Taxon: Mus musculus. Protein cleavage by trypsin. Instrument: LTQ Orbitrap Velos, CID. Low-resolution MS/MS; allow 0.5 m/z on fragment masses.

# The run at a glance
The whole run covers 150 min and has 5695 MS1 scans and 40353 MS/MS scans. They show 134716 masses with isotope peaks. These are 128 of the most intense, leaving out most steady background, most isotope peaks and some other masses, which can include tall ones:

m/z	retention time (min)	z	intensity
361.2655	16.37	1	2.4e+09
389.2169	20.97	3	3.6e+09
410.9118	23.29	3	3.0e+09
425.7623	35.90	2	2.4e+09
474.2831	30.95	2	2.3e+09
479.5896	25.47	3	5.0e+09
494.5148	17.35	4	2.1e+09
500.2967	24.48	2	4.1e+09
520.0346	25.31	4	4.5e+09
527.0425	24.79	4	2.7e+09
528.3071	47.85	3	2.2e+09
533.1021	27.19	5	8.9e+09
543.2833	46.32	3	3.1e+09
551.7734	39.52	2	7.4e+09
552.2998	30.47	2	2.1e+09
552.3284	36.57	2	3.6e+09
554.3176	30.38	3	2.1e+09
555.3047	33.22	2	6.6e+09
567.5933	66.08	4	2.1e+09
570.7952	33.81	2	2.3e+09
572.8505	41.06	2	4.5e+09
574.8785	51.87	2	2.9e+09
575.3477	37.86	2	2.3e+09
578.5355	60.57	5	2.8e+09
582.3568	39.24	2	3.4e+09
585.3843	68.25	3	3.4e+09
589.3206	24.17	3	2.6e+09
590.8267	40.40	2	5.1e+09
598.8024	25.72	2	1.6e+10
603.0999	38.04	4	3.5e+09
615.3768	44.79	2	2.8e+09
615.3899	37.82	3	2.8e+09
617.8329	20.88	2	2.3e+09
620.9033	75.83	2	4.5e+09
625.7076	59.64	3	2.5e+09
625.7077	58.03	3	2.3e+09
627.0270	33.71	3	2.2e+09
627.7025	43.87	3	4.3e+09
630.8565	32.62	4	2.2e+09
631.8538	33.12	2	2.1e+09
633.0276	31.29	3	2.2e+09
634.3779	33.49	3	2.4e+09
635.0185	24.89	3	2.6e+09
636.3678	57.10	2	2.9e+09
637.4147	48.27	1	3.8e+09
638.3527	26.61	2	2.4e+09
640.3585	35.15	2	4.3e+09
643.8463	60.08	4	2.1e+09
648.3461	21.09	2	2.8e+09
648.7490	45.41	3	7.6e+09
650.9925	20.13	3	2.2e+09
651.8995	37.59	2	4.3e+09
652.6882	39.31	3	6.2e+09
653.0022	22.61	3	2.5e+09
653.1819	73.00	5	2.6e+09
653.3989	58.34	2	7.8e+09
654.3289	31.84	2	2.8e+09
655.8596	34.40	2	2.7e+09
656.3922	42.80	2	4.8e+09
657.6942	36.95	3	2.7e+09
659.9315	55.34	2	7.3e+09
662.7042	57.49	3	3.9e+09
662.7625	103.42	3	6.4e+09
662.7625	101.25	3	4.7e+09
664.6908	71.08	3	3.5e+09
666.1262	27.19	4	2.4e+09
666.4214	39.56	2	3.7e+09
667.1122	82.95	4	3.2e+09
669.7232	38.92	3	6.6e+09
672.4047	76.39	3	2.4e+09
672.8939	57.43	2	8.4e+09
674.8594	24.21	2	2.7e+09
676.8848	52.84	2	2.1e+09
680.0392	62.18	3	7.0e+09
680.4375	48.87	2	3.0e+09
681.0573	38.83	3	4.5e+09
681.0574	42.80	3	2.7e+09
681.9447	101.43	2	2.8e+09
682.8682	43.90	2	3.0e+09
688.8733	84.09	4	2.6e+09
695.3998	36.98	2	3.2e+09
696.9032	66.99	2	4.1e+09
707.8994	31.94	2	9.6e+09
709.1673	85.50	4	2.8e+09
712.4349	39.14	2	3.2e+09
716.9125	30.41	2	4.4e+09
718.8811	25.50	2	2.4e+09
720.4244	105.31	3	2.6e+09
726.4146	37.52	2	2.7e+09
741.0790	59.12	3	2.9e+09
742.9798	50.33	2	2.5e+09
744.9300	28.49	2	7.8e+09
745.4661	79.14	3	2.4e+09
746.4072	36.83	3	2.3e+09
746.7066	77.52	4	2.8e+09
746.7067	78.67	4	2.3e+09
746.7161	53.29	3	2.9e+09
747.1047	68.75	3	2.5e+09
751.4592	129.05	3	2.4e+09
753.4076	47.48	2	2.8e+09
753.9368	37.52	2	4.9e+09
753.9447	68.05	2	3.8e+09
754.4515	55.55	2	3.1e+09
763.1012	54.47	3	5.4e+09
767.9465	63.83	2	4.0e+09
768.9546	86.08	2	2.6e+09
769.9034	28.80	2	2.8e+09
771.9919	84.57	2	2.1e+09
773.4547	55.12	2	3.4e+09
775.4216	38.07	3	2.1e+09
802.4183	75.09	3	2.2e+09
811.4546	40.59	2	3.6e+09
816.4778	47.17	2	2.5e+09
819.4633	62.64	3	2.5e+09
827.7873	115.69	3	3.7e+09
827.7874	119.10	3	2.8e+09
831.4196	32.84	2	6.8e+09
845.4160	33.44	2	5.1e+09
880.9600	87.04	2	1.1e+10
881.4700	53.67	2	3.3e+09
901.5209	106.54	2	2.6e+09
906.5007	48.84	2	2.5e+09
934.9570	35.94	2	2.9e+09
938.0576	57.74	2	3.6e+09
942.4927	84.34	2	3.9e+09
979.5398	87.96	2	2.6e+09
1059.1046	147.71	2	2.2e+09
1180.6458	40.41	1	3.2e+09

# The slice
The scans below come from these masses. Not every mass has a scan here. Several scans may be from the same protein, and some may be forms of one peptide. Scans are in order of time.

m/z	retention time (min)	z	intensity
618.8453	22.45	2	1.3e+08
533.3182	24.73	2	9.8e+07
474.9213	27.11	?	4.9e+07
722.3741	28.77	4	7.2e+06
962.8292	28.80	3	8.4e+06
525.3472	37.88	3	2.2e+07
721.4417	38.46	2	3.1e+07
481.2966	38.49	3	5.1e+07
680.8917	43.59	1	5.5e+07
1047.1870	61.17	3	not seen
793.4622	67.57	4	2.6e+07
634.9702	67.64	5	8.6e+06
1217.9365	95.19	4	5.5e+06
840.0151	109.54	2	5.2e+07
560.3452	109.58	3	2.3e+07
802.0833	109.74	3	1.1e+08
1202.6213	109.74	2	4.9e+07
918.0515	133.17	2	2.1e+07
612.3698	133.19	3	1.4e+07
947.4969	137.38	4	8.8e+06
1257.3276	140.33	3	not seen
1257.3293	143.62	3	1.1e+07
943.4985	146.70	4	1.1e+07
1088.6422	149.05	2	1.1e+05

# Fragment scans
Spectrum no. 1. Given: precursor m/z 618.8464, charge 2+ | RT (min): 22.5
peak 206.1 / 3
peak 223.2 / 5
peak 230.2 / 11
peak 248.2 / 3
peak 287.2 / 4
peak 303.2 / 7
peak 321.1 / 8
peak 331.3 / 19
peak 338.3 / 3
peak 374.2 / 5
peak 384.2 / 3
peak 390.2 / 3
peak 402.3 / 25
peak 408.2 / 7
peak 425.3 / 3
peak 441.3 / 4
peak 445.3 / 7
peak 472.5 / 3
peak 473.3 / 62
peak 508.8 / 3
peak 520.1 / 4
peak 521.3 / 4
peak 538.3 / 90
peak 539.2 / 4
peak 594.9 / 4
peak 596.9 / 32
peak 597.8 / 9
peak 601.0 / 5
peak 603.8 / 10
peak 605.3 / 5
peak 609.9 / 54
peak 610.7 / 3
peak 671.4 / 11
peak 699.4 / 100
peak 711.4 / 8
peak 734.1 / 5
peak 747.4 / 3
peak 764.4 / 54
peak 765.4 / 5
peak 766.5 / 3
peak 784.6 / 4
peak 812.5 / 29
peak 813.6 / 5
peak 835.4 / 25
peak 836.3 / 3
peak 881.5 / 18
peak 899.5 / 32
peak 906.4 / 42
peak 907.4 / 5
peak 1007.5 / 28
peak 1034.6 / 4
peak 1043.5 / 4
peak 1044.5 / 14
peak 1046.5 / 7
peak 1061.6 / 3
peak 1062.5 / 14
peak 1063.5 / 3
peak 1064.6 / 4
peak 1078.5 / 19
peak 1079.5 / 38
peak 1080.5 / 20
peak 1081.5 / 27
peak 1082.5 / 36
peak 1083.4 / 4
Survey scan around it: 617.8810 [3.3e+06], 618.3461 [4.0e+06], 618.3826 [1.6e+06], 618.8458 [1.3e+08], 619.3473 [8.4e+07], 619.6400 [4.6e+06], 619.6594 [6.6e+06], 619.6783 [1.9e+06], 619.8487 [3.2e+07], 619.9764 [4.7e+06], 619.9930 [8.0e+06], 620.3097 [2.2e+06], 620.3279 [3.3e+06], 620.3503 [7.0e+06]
Leading candidate: [+229.1629]-TAAPELSYR
How sure: near certain, 99%
Could also be: nothing close
From: Myogenesis-regulating glycosidase (Myorg, Q69ZQ1)
Explained peaks:
ion	m/z
a1	303.2
y2-NH3	321.1
b1	331.3
y2	338.3
a2	374.2
b2-H2O	384.2
b2	402.3
y3-NH3	408.2
y3	425.3
a3	445.3
b3	473.3
y4-NH3	521.3
y4	538.3
y4 M+1	539.2
precursor-H2O++	609.9
a5	671.4
b5	699.4
y6-NH3	747.4
y6	764.4
y6 M+1	765.4
b6	812.5
b6 M+1	813.6
y7	835.4
y7 M+1	836.3
b7-H2O	881.5
b7	899.5
y8	906.4
y8 M+1	907.4
a8	1034.6
b8-H2O	1044.5
b8	1062.5
b8 M+1	1063.5

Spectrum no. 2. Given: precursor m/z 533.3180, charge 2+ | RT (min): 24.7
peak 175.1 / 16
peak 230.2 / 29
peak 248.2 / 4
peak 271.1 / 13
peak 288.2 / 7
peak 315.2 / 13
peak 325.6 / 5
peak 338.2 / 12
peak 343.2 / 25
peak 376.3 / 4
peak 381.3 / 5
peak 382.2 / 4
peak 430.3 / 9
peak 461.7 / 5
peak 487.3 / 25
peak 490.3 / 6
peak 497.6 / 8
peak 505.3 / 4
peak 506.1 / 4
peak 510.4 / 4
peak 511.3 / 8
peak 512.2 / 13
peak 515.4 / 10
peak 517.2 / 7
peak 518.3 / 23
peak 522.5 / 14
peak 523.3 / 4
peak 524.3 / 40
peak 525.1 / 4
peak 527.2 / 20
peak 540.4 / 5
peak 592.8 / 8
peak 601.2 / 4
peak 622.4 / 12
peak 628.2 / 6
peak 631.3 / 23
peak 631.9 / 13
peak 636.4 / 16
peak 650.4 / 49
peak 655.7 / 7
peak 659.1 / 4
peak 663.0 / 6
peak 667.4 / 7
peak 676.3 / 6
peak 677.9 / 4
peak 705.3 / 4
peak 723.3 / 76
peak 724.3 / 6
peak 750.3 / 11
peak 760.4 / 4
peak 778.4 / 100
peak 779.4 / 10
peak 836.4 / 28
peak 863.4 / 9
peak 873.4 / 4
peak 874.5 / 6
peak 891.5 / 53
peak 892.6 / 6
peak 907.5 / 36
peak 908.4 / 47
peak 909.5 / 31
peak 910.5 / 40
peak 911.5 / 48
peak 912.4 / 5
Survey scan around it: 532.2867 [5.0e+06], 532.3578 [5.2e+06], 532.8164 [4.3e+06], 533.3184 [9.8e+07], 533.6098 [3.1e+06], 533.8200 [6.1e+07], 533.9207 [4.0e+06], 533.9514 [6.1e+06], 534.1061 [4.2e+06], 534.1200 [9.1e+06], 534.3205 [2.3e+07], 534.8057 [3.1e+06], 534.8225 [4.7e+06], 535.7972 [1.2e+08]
Leading candidate: [+229.1629]-LSGYQLR
How sure: very likely, 95%
Could also be: nothing close
From: ER membrane protein complex subunit 1 (Emc1, Q8C7X2) (or a close relative)
Explained peaks:
ion	m/z
y1	175.1
y2-NH3	271.1
y2	288.2
a1	315.2
b1	343.2
b2	430.3
b3	487.3
precursor-H2O++	524.3
y5	636.4
b4	650.4
y6-H2O	705.3
y6	723.3
y6 M+1	724.3
b5-H2O	760.4
b5	778.4
b5 M+1	779.4
b6-H2O	873.4
b6-NH3	874.5
b6	891.5
b6 M+1	892.6

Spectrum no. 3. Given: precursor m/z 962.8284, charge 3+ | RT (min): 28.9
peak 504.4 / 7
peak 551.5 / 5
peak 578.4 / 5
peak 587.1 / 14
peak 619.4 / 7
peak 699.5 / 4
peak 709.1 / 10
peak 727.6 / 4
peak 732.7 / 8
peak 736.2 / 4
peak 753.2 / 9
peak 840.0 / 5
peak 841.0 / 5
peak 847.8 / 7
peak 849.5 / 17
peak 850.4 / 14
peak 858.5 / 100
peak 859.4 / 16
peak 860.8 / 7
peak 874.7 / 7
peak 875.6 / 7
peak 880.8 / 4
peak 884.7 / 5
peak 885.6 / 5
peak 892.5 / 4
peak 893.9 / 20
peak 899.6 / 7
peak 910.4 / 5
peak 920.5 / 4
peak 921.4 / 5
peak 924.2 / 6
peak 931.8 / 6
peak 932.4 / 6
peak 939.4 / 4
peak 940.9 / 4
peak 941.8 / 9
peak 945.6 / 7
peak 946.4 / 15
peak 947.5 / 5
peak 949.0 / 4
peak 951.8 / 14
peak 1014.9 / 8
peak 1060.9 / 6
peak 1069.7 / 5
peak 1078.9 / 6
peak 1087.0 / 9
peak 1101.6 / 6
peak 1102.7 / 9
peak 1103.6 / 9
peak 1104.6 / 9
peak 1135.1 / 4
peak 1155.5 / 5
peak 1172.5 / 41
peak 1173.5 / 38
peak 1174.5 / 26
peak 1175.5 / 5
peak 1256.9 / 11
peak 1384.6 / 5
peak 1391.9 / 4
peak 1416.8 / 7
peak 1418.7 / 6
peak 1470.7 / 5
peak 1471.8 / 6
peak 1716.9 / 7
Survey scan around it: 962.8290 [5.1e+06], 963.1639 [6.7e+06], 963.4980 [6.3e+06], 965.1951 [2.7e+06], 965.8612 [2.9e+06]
Leading candidate: [+229.1629]-AAGSAQGSNQAPNSPSEGNSLLDQK[+229.1629]
How sure: very likely, 90%
Could also be: nothing close
From: Cingulin-like protein 1 (Cgnl1, Q6AW69)
Explained peaks:
ion	m/z
y2	504.4
b5 or b11++	587.1
y3	619.4
y11++	709.1
b17++	892.5
y15++	893.9
y6	932.4
y17++	1014.9
y19++	1087.0
b10	1101.6
b11-NH3	1155.5
b11	1172.5
b11 M+1	1173.5
y11	1416.8
b14	1470.7
b14 M+1	1471.8

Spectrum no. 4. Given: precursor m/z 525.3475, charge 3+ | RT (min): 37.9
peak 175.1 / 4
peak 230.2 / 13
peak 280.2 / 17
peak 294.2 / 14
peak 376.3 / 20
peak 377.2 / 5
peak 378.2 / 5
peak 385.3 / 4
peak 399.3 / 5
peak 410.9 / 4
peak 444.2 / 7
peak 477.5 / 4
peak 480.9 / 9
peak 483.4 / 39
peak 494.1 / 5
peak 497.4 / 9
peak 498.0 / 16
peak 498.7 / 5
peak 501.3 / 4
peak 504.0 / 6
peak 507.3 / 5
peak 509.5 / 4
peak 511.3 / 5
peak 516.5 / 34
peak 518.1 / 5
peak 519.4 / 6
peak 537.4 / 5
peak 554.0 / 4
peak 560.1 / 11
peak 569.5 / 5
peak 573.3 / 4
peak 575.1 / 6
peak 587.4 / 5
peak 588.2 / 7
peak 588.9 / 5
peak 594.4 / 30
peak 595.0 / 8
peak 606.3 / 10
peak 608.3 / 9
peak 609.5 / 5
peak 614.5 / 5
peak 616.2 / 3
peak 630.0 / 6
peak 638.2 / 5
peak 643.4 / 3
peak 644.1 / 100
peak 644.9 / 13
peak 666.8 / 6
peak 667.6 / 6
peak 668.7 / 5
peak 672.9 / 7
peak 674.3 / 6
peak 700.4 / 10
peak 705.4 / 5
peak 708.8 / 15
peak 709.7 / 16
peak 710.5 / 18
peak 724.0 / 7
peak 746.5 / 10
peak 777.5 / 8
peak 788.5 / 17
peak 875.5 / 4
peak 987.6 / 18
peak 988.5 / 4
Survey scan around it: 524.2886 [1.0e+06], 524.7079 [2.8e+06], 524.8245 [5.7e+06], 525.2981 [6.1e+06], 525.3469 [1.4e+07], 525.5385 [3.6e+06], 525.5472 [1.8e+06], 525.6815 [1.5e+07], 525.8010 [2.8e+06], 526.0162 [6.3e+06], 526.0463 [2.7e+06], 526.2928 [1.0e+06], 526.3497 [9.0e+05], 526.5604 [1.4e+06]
Leading candidate: [+229.1629]-K[+229.1629]PIYINVIR
How sure: near certain, 99%
Could also be: nothing close
From: Heparan sulfate 2-O-sulfotransferase 1 (Hs2st1, Q8R3H7)
Explained peaks:
ion	m/z
y1	175.1
b1++	294.2
b4++	480.9
y4	501.3
b5++	537.4
b1	587.4
b6++	594.4
y5	614.5
b7++	644.1
b8++	700.4
y6	777.5
y8	987.6
y8 M+1	988.5

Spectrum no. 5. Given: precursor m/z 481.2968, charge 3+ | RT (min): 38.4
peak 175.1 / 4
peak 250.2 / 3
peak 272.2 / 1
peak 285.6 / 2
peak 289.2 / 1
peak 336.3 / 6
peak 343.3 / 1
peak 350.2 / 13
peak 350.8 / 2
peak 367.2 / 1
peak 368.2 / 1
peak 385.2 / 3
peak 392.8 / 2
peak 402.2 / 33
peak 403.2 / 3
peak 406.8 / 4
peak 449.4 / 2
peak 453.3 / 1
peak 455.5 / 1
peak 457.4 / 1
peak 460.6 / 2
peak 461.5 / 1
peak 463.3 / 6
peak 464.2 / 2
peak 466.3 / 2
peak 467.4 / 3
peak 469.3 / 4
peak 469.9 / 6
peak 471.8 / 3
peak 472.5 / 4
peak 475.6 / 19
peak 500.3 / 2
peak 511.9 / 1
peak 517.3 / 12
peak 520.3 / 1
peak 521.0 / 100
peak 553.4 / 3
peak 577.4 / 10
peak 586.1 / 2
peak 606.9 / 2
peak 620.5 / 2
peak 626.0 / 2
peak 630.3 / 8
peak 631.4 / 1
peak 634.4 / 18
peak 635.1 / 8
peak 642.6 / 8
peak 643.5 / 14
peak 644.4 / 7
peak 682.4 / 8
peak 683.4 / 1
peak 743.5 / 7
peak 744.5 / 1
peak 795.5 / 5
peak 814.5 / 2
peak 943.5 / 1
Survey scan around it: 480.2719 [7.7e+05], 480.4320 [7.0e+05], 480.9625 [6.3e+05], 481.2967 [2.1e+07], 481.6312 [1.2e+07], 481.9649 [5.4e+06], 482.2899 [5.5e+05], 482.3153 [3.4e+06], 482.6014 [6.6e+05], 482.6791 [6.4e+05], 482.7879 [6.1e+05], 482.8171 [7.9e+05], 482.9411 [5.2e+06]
Leading candidate: [+229.1629]-LRAELLDLNR
How sure: near certain, 99%
Could also be: nothing close
From: Myogenesis-regulating glycosidase (Myorg, Q69ZQ1)
Explained peaks:
ion	m/z
y1	175.1
b4++	350.2
y3-NH3	385.2
y3	402.2
y3 M+1	403.2
b5++	406.8
y8++	472.5
precursor-H2O+++	475.6
y4	517.3
b7++	521.0
b3-NH3	553.4
b8++	577.4
y5	630.3
y5 M+1	631.4
b9++	634.4
b4-NH3	682.4
b4-NH3 M+1	683.4
y6	743.5
y6 M+1	744.5
b5-NH3	795.5
y8	943.5

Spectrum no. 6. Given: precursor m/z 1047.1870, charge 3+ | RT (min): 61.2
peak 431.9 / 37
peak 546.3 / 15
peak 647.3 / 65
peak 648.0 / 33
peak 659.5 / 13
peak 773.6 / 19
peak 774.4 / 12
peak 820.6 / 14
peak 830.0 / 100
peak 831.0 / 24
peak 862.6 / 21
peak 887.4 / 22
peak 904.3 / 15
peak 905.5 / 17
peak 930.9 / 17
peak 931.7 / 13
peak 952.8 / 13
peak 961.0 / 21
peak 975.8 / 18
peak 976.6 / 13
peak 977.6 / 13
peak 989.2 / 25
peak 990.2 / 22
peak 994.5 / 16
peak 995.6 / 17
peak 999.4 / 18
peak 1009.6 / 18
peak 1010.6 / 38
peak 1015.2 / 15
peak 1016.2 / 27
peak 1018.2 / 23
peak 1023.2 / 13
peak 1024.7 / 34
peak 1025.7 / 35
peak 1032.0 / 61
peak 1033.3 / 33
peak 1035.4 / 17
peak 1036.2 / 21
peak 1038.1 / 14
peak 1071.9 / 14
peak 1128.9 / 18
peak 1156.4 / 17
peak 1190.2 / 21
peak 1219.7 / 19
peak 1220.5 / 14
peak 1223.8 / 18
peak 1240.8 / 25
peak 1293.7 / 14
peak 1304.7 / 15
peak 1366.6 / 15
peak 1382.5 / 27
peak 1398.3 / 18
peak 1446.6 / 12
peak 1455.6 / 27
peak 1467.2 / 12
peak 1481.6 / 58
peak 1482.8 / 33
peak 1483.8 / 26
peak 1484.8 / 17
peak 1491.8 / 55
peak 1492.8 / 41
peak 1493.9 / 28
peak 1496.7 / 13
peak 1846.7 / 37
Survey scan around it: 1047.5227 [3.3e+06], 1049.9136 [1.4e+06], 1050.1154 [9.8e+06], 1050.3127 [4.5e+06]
Leading candidate: [+229.1629]-DSNINMESVFDYSDSTQDEK[+229.1629]K[+229.1629]
How sure: near certain, 99%
Could also be: nothing close
From: Nucleolar protein 11 (Nol11, Q8BJW5)
Explained peaks:
ion	m/z
b2 or y3++	431.9
y7++	647.3
y10++	830.0
y3	862.6
y11++	887.4
b6	904.3
y12++	961.0
y13++	1010.6
b7-NH3	1016.2
b16++	1018.2
b7	1033.3
y17++	1240.8
y7	1293.7
b10	1366.6
b20++	1382.5
y20++	1398.3
b11	1481.6
b11 M+1	1482.8
b14	1846.7

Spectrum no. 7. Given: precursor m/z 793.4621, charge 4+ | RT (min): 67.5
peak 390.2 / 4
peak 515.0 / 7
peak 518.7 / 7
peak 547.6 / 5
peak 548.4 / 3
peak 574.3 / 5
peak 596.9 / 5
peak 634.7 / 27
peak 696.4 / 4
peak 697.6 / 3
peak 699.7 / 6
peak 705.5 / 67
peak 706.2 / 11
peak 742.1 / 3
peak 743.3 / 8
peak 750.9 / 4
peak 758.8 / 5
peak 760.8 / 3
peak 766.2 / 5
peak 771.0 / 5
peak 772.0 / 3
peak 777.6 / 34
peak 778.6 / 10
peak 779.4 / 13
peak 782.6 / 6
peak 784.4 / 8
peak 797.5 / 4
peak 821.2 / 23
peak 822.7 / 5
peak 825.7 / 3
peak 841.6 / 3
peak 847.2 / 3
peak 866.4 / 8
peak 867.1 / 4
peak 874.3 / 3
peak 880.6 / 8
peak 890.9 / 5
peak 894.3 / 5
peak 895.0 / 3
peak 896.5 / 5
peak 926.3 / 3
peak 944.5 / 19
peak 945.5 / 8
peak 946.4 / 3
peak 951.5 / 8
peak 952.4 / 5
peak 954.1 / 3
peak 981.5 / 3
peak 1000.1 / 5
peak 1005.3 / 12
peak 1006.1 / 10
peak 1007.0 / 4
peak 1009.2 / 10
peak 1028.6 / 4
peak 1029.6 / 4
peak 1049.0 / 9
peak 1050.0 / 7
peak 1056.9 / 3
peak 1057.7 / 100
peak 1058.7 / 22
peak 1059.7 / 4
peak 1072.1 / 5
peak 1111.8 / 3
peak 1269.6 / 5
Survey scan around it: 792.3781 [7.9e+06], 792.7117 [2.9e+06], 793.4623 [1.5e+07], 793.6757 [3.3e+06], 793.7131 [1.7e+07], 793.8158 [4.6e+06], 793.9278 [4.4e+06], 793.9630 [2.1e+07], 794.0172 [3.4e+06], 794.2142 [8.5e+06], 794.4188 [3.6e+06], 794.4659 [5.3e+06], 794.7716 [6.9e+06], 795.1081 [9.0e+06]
Leading candidate: [+229.1629]-ATMYTFLPDNFSPAK[+229.1629]PK[+229.1629]PTK[+229.1629]
How sure: near certain, 99%
Could also be: nothing close
From: Myogenesis-regulating glycosidase (Myorg, Q69ZQ1)
Explained peaks:
ion	m/z
y3	574.3
y11+++	634.7
b4	696.4
y13+++	705.5
y8++	777.6
b5-H2O	779.4
b5	797.5
y9++	821.2
b6	944.5
b6 M+1	945.5
y12++	1009.2
y5	1028.6
y13-H2O++ or y13-NH3++	1049.0
y13++ or b7	1057.7
b15++	1072.1
b9	1269.6

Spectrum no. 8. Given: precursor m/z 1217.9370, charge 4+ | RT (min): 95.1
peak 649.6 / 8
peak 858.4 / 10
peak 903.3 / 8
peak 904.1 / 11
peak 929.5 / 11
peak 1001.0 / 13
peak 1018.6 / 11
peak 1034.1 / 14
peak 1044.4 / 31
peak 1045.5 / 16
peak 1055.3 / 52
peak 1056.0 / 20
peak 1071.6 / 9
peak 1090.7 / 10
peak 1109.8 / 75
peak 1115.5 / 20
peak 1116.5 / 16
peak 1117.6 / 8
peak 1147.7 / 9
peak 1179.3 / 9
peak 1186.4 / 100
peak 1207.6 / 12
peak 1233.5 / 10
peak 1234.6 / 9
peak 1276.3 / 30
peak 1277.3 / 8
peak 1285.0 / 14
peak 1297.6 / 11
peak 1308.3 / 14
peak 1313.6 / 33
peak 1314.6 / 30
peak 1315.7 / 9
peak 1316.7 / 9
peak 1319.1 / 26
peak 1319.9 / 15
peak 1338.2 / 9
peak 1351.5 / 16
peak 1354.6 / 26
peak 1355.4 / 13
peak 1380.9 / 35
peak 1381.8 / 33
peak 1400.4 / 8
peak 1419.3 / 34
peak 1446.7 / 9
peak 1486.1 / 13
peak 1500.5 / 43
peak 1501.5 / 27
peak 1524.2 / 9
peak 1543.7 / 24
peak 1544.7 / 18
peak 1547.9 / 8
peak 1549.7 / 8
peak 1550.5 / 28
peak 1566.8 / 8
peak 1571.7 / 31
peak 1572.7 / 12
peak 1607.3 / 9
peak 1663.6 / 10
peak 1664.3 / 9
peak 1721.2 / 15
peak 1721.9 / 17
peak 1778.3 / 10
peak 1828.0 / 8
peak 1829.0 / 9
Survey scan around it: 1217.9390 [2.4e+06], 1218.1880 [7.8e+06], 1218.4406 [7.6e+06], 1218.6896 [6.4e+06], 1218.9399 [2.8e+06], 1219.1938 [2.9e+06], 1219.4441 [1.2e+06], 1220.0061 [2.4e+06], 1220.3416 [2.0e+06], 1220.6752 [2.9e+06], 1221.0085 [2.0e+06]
Leading candidate: [+229.1629]-AISNNEADAVTLDGGLVYEAGLK[+229.1629]PNNLK[+229.1629]PVVAEFHGTK[+229.1629]
How sure: near certain, 99%
Could also be: nothing close
From: Serotransferrin (TF, Q29443, Bos taurus), a common contaminant
Explained peaks:
ion	m/z
b6	858.4
y19+++	903.3
b7	929.5
y7	1018.6
b8	1044.4
b8 M+1	1045.5
y15++	1055.3
y23+++	1071.6
y25+++	1109.8
b9	1115.5
b9 M+1	1116.5
y26+++	1147.7
b11-H2O	1297.6
b32+++ or y31-H2O+++	1308.3
y10	1313.6
y10 M+1	1314.6
y19++	1354.6
b23++ or y33+++	1380.9
b34+++	1400.4
y20++	1419.3
y36+++ or b25++	1486.1
y21++	1500.5
b13	1543.7
b13 M+1	1544.7
y22++	1549.7
y25++	1663.6
y26++	1721.2
b28++	1778.3
y28++	1828.0

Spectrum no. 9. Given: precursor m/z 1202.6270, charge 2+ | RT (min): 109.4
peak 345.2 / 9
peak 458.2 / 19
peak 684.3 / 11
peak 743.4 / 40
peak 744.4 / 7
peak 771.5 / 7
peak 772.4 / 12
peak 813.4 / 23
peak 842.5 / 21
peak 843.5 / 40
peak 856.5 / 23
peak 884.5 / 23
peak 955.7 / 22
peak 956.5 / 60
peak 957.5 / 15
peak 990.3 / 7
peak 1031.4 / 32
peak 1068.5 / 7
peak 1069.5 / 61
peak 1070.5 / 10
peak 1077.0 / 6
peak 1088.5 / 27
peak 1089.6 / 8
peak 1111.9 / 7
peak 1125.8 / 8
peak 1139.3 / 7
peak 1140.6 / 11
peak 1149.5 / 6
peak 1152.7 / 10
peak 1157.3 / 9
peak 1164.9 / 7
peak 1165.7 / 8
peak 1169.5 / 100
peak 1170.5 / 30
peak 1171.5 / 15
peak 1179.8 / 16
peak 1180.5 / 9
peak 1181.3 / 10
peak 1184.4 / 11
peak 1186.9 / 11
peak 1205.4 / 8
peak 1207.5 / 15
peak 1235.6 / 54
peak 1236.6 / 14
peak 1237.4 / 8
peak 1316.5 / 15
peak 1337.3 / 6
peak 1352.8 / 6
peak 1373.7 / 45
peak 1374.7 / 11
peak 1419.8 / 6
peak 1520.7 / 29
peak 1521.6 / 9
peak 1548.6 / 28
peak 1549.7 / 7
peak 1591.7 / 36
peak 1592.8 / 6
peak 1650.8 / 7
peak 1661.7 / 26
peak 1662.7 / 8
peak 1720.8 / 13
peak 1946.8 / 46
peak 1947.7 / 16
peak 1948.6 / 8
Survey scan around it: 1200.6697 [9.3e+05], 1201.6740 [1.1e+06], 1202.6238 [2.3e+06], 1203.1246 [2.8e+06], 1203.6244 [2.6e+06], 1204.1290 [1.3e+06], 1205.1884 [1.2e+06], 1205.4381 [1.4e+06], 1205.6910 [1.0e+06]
Leading candidate: [+229.1629]-DLPEEAFGFPSELPLETQR
How sure: near certain, 99%
Could also be: nothing close
From: Sulfate transporter (Slc26a2, Q62273)
Explained peaks:
ion	m/z
b1	345.2
b2	458.2
b4	684.3
y6	743.4
y6 M+1	744.4
b5	813.4
y7 or a6	856.5
b6	884.5
b7	1031.4
b8	1088.5
b8 M+1	1089.6
y10	1169.5
y10 M+1	1170.5
a9	1207.5
b9	1235.6
b9 M+1	1236.6
y11	1316.5
y12	1373.7
y12 M+1	1374.7
b11	1419.8
y13	1520.7
y13 M+1	1521.6
b12	1548.6
b12 M+1	1549.7
y14	1591.7
y14 M+1	1592.8
b13	1661.7
b13 M+1	1662.7
y15	1720.8
y17	1946.8
y17 M+1	1947.7

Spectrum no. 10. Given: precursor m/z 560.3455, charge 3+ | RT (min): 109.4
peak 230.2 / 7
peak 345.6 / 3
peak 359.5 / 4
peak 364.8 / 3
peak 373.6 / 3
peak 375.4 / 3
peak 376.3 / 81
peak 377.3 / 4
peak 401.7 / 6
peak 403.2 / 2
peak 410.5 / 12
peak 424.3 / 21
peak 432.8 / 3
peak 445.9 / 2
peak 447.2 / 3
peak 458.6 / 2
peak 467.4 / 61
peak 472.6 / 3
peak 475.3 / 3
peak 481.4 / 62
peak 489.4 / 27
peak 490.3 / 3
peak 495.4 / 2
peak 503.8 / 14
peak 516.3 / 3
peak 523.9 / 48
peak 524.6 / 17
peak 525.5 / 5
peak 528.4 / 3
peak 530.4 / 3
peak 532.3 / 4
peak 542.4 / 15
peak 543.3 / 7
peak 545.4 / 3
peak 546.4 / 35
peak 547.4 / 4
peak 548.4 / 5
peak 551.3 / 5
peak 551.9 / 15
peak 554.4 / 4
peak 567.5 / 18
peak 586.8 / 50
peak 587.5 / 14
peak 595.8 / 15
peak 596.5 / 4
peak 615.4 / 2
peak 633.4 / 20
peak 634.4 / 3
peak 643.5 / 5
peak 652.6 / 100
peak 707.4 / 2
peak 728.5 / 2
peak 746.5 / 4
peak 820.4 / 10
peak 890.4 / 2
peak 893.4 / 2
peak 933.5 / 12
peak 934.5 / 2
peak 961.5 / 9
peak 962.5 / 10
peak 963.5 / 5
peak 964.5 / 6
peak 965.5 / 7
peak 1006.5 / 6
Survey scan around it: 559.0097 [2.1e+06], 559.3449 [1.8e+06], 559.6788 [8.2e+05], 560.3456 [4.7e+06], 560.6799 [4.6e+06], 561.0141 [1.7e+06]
Leading candidate: [+229.1629]-DFGASLLLSGLK[+229.1629]
How sure: near certain, 99%
Could also be: nothing close
From: Small ribosomal subunit protein mS27 (Mrps27, Q8BK72)
Explained peaks:
ion	m/z
y1	376.3
y1 M+1	377.3
b6++	410.5
b7++	467.4
y2	489.4
y2 M+1	490.3
b8++	523.9
y3-H2O	528.4
y8++	530.4
y3	546.4
y3 M+1	547.4
b9++	567.5
b10-H2O++	586.8
b10++	595.8
y4-H2O	615.4
y4	633.4
y4 M+1	634.4
b11++	652.6
b5	707.4
y5-H2O	728.5
y5	746.5
b6	820.4
b7	933.5
b7 M+1	934.5

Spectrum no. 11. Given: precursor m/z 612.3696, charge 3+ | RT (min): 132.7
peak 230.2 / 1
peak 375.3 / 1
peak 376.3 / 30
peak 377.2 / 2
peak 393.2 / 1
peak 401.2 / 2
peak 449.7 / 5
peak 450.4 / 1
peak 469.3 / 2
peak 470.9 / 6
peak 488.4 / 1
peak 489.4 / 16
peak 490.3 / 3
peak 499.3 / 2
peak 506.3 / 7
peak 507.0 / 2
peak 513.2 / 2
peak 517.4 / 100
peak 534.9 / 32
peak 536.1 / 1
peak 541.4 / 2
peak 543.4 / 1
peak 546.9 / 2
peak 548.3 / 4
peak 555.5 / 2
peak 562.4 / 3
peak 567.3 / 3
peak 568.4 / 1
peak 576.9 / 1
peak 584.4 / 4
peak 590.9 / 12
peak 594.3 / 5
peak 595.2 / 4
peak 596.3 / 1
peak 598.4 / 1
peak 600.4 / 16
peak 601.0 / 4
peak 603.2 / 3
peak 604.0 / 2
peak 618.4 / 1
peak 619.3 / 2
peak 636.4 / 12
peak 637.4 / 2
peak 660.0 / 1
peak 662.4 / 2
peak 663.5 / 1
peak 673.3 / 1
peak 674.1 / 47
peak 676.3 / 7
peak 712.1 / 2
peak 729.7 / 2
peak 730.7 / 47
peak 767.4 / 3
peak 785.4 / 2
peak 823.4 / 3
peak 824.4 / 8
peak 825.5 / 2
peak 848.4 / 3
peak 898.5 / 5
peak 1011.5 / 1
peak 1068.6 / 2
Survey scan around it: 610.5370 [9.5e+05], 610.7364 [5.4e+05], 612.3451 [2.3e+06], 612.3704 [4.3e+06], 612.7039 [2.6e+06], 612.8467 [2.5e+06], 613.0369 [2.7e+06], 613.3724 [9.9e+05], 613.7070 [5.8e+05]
Leading candidate: [+229.1629]-AAIQDGLLGMFLK[+229.1629]
How sure: near certain, 99%
Could also be: nothing close
From: ER membrane protein complex subunit 1 (Emc1, Q8C7X2)
Explained peaks:
ion	m/z
y1	376.3
y1 M+1	377.2
b7++	449.7
y6++	469.3
y2	489.4
y2 M+1	490.3
b8++	506.3
b9++	534.9
b10++	600.4
y3-NH3	619.3
y3	636.4
y3 M+1	637.4
b11++	674.1
b12++	730.7
b6	785.4
y5	824.4
y5 M+1	825.5
b7	898.5
b9	1068.6

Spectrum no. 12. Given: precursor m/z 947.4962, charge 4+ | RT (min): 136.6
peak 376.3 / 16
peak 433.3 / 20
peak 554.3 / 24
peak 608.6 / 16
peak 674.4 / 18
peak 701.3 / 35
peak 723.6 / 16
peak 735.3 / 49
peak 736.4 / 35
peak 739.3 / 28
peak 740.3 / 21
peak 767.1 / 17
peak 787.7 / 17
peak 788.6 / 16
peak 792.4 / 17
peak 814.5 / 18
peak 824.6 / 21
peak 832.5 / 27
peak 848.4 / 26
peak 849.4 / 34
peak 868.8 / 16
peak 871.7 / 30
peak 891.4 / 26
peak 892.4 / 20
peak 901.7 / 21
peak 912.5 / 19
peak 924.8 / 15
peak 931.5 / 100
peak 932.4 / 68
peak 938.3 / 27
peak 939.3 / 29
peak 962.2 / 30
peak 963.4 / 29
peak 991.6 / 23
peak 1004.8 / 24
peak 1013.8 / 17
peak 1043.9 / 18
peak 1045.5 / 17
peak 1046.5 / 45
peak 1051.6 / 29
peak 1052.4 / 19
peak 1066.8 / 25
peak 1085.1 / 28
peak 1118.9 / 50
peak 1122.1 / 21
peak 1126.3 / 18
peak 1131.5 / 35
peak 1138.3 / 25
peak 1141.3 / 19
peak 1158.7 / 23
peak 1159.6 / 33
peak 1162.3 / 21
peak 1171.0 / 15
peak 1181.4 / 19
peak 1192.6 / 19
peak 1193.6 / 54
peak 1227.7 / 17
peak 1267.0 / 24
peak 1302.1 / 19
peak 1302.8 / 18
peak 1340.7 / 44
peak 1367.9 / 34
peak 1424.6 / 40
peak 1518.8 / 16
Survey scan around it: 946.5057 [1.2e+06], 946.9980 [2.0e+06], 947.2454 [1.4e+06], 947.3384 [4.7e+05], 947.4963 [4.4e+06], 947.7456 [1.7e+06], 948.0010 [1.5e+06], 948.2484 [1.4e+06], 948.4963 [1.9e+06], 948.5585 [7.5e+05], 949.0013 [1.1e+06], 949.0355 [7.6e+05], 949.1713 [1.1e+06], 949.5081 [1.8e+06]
Leading candidate: [+229.1629]-SLVEASSSGVSVLSLC[+125.0477]EK[+229.1629]GDAMIM[+15.9949]EETGK[+229.1629] via the M+1 peak
How sure: very likely, 90%
Could also be: nothing close
From: Proliferation-associated protein 2G4 (Pa2g4, P50580)
Explained peaks:
ion	m/z
y1	376.3
y2	433.3
b14++	767.1
y5	792.4
b15-H2O++	814.5
y6	939.3
y22+++	962.2
y25+++	1043.9
y16-H2O++	1162.3
y16++	1171.0
y17++	1227.7
b20++	1267.0
b21++	1302.1
b22++	1367.9
b23++	1424.6

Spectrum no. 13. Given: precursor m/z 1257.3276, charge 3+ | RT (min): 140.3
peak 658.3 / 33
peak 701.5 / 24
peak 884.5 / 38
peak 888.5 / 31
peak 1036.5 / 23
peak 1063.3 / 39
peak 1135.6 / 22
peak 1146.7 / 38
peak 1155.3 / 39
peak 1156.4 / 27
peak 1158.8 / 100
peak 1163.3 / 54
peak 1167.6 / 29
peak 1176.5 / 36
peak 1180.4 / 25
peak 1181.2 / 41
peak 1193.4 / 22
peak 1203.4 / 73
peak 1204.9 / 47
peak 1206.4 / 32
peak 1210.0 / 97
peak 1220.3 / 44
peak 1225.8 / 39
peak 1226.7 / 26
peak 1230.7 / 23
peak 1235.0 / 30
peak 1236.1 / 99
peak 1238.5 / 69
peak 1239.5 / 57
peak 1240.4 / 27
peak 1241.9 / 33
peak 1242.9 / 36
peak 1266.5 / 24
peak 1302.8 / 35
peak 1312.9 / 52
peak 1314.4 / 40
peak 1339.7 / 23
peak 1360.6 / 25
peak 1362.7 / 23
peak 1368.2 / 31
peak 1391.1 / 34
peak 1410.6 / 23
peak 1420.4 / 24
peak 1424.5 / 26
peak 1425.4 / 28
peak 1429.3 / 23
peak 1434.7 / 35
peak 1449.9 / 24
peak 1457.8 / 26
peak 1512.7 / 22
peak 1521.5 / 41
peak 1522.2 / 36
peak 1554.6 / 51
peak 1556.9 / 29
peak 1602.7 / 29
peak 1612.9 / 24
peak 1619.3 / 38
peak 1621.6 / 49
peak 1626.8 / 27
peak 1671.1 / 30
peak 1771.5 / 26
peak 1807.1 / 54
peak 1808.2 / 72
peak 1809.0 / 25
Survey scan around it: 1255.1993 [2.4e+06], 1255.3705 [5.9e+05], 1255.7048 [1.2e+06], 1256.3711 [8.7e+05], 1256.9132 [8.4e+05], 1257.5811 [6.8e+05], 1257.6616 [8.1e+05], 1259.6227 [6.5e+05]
Leading candidate: [+229.1629]-SLVEASSSGVSVLSLC[+125.0477]EK[+229.1629]GDAMIMEETGK[+229.1629]
How sure: near certain, 99%
Could also be: nothing close
From: Proliferation-associated protein 2G4 (Pa2g4, P50580)
Explained peaks:
ion	m/z
b4	658.3
a5	701.5
y12++	884.5
y7	1036.5
y14++	1063.3
b10	1146.7
y16++	1163.3
y8	1167.6
b18++	1180.4
y9	1238.5
y9 M+1	1239.5
b20++	1266.5
y19++	1312.9
y20++	1362.7
b22++	1368.2
y21++	1391.1
y11	1410.6
b23++	1424.5
y22-H2O++	1425.4
y22++	1434.7
y24++	1521.5
b25++	1554.6
y25++	1556.9
y26++	1621.6
y27++	1671.1

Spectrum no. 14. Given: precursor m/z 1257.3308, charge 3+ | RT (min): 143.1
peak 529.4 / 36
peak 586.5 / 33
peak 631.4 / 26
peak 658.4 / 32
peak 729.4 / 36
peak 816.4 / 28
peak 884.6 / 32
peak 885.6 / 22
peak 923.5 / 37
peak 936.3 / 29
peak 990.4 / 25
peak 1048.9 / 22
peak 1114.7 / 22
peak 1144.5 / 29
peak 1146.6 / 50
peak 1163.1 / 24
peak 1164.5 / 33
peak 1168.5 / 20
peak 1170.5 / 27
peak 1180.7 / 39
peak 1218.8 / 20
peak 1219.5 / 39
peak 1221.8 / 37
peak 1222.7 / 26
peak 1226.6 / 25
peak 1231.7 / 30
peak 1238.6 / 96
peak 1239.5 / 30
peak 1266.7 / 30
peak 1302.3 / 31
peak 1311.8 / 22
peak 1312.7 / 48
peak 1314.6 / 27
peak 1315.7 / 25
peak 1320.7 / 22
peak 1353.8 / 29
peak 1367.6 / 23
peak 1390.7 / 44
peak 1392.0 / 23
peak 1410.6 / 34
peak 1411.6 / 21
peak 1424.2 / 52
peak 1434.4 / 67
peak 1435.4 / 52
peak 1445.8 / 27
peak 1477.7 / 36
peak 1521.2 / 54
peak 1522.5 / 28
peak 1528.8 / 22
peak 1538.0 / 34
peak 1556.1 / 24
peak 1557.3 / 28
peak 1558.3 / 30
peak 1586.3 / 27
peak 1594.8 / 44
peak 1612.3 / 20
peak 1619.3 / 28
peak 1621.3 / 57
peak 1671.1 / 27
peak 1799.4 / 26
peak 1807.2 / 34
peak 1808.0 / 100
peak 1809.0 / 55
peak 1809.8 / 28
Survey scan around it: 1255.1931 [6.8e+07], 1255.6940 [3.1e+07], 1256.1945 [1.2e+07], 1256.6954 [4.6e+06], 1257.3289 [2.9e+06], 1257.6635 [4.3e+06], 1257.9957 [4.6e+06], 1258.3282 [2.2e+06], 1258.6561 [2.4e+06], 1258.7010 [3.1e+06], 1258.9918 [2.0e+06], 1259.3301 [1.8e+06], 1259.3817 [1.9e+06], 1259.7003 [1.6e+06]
Same precursor as scan 13, but 3 min later. Recurring here: scan 13's y12++, y16++, y19++, y21++, y22++, y24++, y26++ and y27++.
Leading candidate: [+229.1629]-SLVEASSSGVSVLSLC[+125.0477]EK[+229.1629]GDAMIMEETGK[+229.1629]
How sure: near certain, 99%
Could also be: nothing close
From: Proliferation-associated protein 2G4 (Pa2g4, P50580)
Explained peaks:
ion	m/z
b3	529.4
b4	658.4
b5	729.4
b6	816.4
y12++	884.6
y6	923.5
b8	990.4
b10	1146.6
y16++	1163.1
b18++	1180.7
y17++	1219.5
y9	1238.6
y9 M+1	1239.5
b20++	1266.7
b21++	1302.3
y19++	1312.7
b12-H2O	1314.6
b12-H2O M+1	1315.7
b22++	1367.6
y21++	1390.7
y11	1410.6
y11 M+1	1411.6
b23++	1424.2
y22++	1434.4
b13	1445.8
y23++	1477.7
y24++	1521.2
y26-H2O++	1612.3
b26++	1619.3
y26++	1621.3
y27++	1671.1

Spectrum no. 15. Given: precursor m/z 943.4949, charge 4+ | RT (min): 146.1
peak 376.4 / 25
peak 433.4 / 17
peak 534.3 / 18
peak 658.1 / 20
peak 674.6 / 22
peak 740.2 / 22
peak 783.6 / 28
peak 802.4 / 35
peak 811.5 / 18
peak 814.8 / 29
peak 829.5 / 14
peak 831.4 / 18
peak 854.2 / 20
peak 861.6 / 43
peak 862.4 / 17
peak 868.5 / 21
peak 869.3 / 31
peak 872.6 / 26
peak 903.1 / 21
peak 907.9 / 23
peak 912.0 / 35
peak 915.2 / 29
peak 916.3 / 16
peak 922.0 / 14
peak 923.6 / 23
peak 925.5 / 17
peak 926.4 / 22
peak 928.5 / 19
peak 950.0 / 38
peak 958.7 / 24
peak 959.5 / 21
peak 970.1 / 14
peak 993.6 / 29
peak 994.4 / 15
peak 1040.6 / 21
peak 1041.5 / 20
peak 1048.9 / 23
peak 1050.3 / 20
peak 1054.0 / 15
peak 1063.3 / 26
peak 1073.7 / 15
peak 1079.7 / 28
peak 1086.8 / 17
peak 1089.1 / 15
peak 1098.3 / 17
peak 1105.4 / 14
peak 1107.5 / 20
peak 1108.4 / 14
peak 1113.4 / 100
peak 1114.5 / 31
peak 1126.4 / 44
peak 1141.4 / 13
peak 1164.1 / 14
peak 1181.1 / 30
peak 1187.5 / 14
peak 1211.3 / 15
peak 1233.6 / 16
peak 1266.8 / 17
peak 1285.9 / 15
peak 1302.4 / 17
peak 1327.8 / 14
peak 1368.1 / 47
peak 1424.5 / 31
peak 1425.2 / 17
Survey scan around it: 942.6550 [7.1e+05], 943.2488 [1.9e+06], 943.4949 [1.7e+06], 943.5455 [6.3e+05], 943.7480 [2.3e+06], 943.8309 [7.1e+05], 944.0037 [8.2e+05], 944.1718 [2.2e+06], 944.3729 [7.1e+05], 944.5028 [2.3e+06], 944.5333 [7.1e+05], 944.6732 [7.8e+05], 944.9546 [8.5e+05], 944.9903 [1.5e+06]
Leading candidate: [+229.1629]-SLVEASSSGVSVLSLC[+125.0477]EK[+229.1629]GDAMIMEETGK[+229.1629] via the M+1 peak
How sure: toss-up, 60%
Could also be: nothing close
From: Proliferation-associated protein 2G4 (Pa2g4, P50580), if the peptide is right
Explained peaks:
ion	m/z
y1	376.4
y2	433.4
y3	534.3
y6	923.6
b16-H2O++	928.5
y14++	1063.3
b18++	1181.1
b11	1233.6
b20++	1266.8
b21++	1302.4
b22++	1368.1
b23++	1424.5

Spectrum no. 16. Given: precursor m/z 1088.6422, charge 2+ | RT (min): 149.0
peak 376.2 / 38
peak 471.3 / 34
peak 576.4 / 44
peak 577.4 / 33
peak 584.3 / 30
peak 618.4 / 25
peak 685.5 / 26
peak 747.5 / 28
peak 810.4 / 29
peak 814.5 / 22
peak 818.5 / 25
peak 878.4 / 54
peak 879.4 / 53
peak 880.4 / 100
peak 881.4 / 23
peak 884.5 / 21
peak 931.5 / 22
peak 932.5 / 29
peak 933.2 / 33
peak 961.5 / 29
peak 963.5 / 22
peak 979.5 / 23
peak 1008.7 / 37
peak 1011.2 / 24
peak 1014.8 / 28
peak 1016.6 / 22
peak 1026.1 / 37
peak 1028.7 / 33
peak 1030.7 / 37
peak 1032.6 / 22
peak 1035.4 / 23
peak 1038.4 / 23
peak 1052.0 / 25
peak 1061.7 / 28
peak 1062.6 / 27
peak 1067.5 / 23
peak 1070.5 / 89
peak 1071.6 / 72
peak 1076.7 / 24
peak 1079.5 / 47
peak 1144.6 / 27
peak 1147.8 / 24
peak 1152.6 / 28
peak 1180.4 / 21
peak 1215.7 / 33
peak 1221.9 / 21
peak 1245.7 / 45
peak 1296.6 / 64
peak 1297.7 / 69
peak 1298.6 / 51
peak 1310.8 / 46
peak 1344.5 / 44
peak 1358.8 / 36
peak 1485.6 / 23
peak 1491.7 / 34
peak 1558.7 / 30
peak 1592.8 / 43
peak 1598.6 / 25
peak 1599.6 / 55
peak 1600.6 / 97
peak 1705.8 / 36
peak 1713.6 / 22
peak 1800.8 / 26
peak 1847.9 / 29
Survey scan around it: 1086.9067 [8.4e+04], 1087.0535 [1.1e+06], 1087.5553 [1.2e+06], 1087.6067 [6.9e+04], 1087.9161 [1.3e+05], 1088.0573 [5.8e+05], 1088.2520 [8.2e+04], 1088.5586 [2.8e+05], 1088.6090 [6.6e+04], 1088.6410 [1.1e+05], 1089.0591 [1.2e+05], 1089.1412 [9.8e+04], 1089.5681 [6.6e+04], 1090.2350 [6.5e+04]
Leading candidate: [+229.1629]-VAALTFEANVLAELEK[+229.1629]
How sure: near certain, 99%
Could also be: nothing close
From: Ras-related protein Rab-34 (Q3TV85)
Explained peaks:
ion	m/z
y1	376.2
b3	471.3
b4	584.3
y3	618.4
b5	685.5
y4	747.5
b6-H2O	814.5
y5	818.5
y6	931.5
b7	961.5
y7	1030.7
b8	1032.6
precursor-H2O++	1079.5
y8	1144.6
y9	1215.7
b10	1245.7
b11	1358.8
y11	1491.7
b13	1558.7
y12	1592.8
y13	1705.8
y15	1847.9

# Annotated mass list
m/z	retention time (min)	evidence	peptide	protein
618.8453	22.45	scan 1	[+229.1629]-TAAPELSYR	Myorg
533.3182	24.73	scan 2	[+229.1629]-LSGYQLR	Emc1 (or a close relative)
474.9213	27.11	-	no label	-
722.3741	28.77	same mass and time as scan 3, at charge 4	[+229.1629]-AAGSAQGSNQAPNSPSEGNSLLDQK[+229.1629]	Cgnl1
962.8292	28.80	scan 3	[+229.1629]-AAGSAQGSNQAPNSPSEGNSLLDQK[+229.1629]	Cgnl1
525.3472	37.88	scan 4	[+229.1629]-K[+229.1629]PIYINVIR	Hs2st1
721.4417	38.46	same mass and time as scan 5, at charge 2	[+229.1629]-LRAELLDLNR	Myorg
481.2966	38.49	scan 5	[+229.1629]-LRAELLDLNR	Myorg
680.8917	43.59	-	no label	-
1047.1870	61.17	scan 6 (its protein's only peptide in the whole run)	[+229.1629]-DSNINMESVFDYSDSTQDEK[+229.1629]K[+229.1629]	Nol11 (rests on one peptide)
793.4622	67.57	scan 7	[+229.1629]-ATMYTFLPDNFSPAK[+229.1629]PK[+229.1629]PTK[+229.1629]	Myorg
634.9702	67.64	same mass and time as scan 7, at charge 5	[+229.1629]-ATMYTFLPDNFSPAK[+229.1629]PK[+229.1629]PTK[+229.1629]	Myorg
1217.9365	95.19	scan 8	[+229.1629]-AISNNEADAVTLDGGLVYEAGLK[+229.1629]PNNLK[+229.1629]PVVAEFHGTK[+229.1629]	TF of Bos taurus, a contaminant
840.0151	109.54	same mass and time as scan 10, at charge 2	[+229.1629]-DFGASLLLSGLK[+229.1629]	Mrps27
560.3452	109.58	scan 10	[+229.1629]-DFGASLLLSGLK[+229.1629]	Mrps27
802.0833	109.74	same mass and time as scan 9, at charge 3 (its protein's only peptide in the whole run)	[+229.1629]-DLPEEAFGFPSELPLETQR	Slc26a2 (rests on one peptide)
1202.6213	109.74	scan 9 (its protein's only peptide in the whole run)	[+229.1629]-DLPEEAFGFPSELPLETQR	Slc26a2 (rests on one peptide)
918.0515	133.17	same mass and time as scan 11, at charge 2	[+229.1629]-AAIQDGLLGMFLK[+229.1629]	Emc1
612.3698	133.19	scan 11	[+229.1629]-AAIQDGLLGMFLK[+229.1629]	Emc1
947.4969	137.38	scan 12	[+229.1629]-SLVEASSSGVSVLSLC[+125.0477]EK[+229.1629]GDAMIM[+15.9949]EETGK[+229.1629] via the M+1 peak	Pa2g4
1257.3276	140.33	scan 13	[+229.1629]-SLVEASSSGVSVLSLC[+125.0477]EK[+229.1629]GDAMIMEETGK[+229.1629]	Pa2g4
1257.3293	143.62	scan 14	[+229.1629]-SLVEASSSGVSVLSLC[+125.0477]EK[+229.1629]GDAMIMEETGK[+229.1629]	Pa2g4
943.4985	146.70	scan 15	[+229.1629]-SLVEASSSGVSVLSLC[+125.0477]EK[+229.1629]GDAMIMEETGK[+229.1629] via the M+1 peak (uncertain)	Pa2g4, if the peptide is right
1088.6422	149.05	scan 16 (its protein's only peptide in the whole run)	[+229.1629]-VAALTFEANVLAELEK[+229.1629]	Ras-related protein Rab-34 (Q3TV85) (rests on one peptide)

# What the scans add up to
- Scans 1, 5 and 7: 3 peptides of Myogenesis-regulating glycosidase (Myorg, Q69ZQ1). These scans cover residues 32-51, 87-96 and 273-281 of its 716 residues.
- Scans 2 and 11: 2 peptides of ER membrane protein complex subunit 1 (Emc1, Q8C7X2). These scans cover residues 478-490 and 685-691 of its 997 residues. 1 of the peptides could also come from a close relative.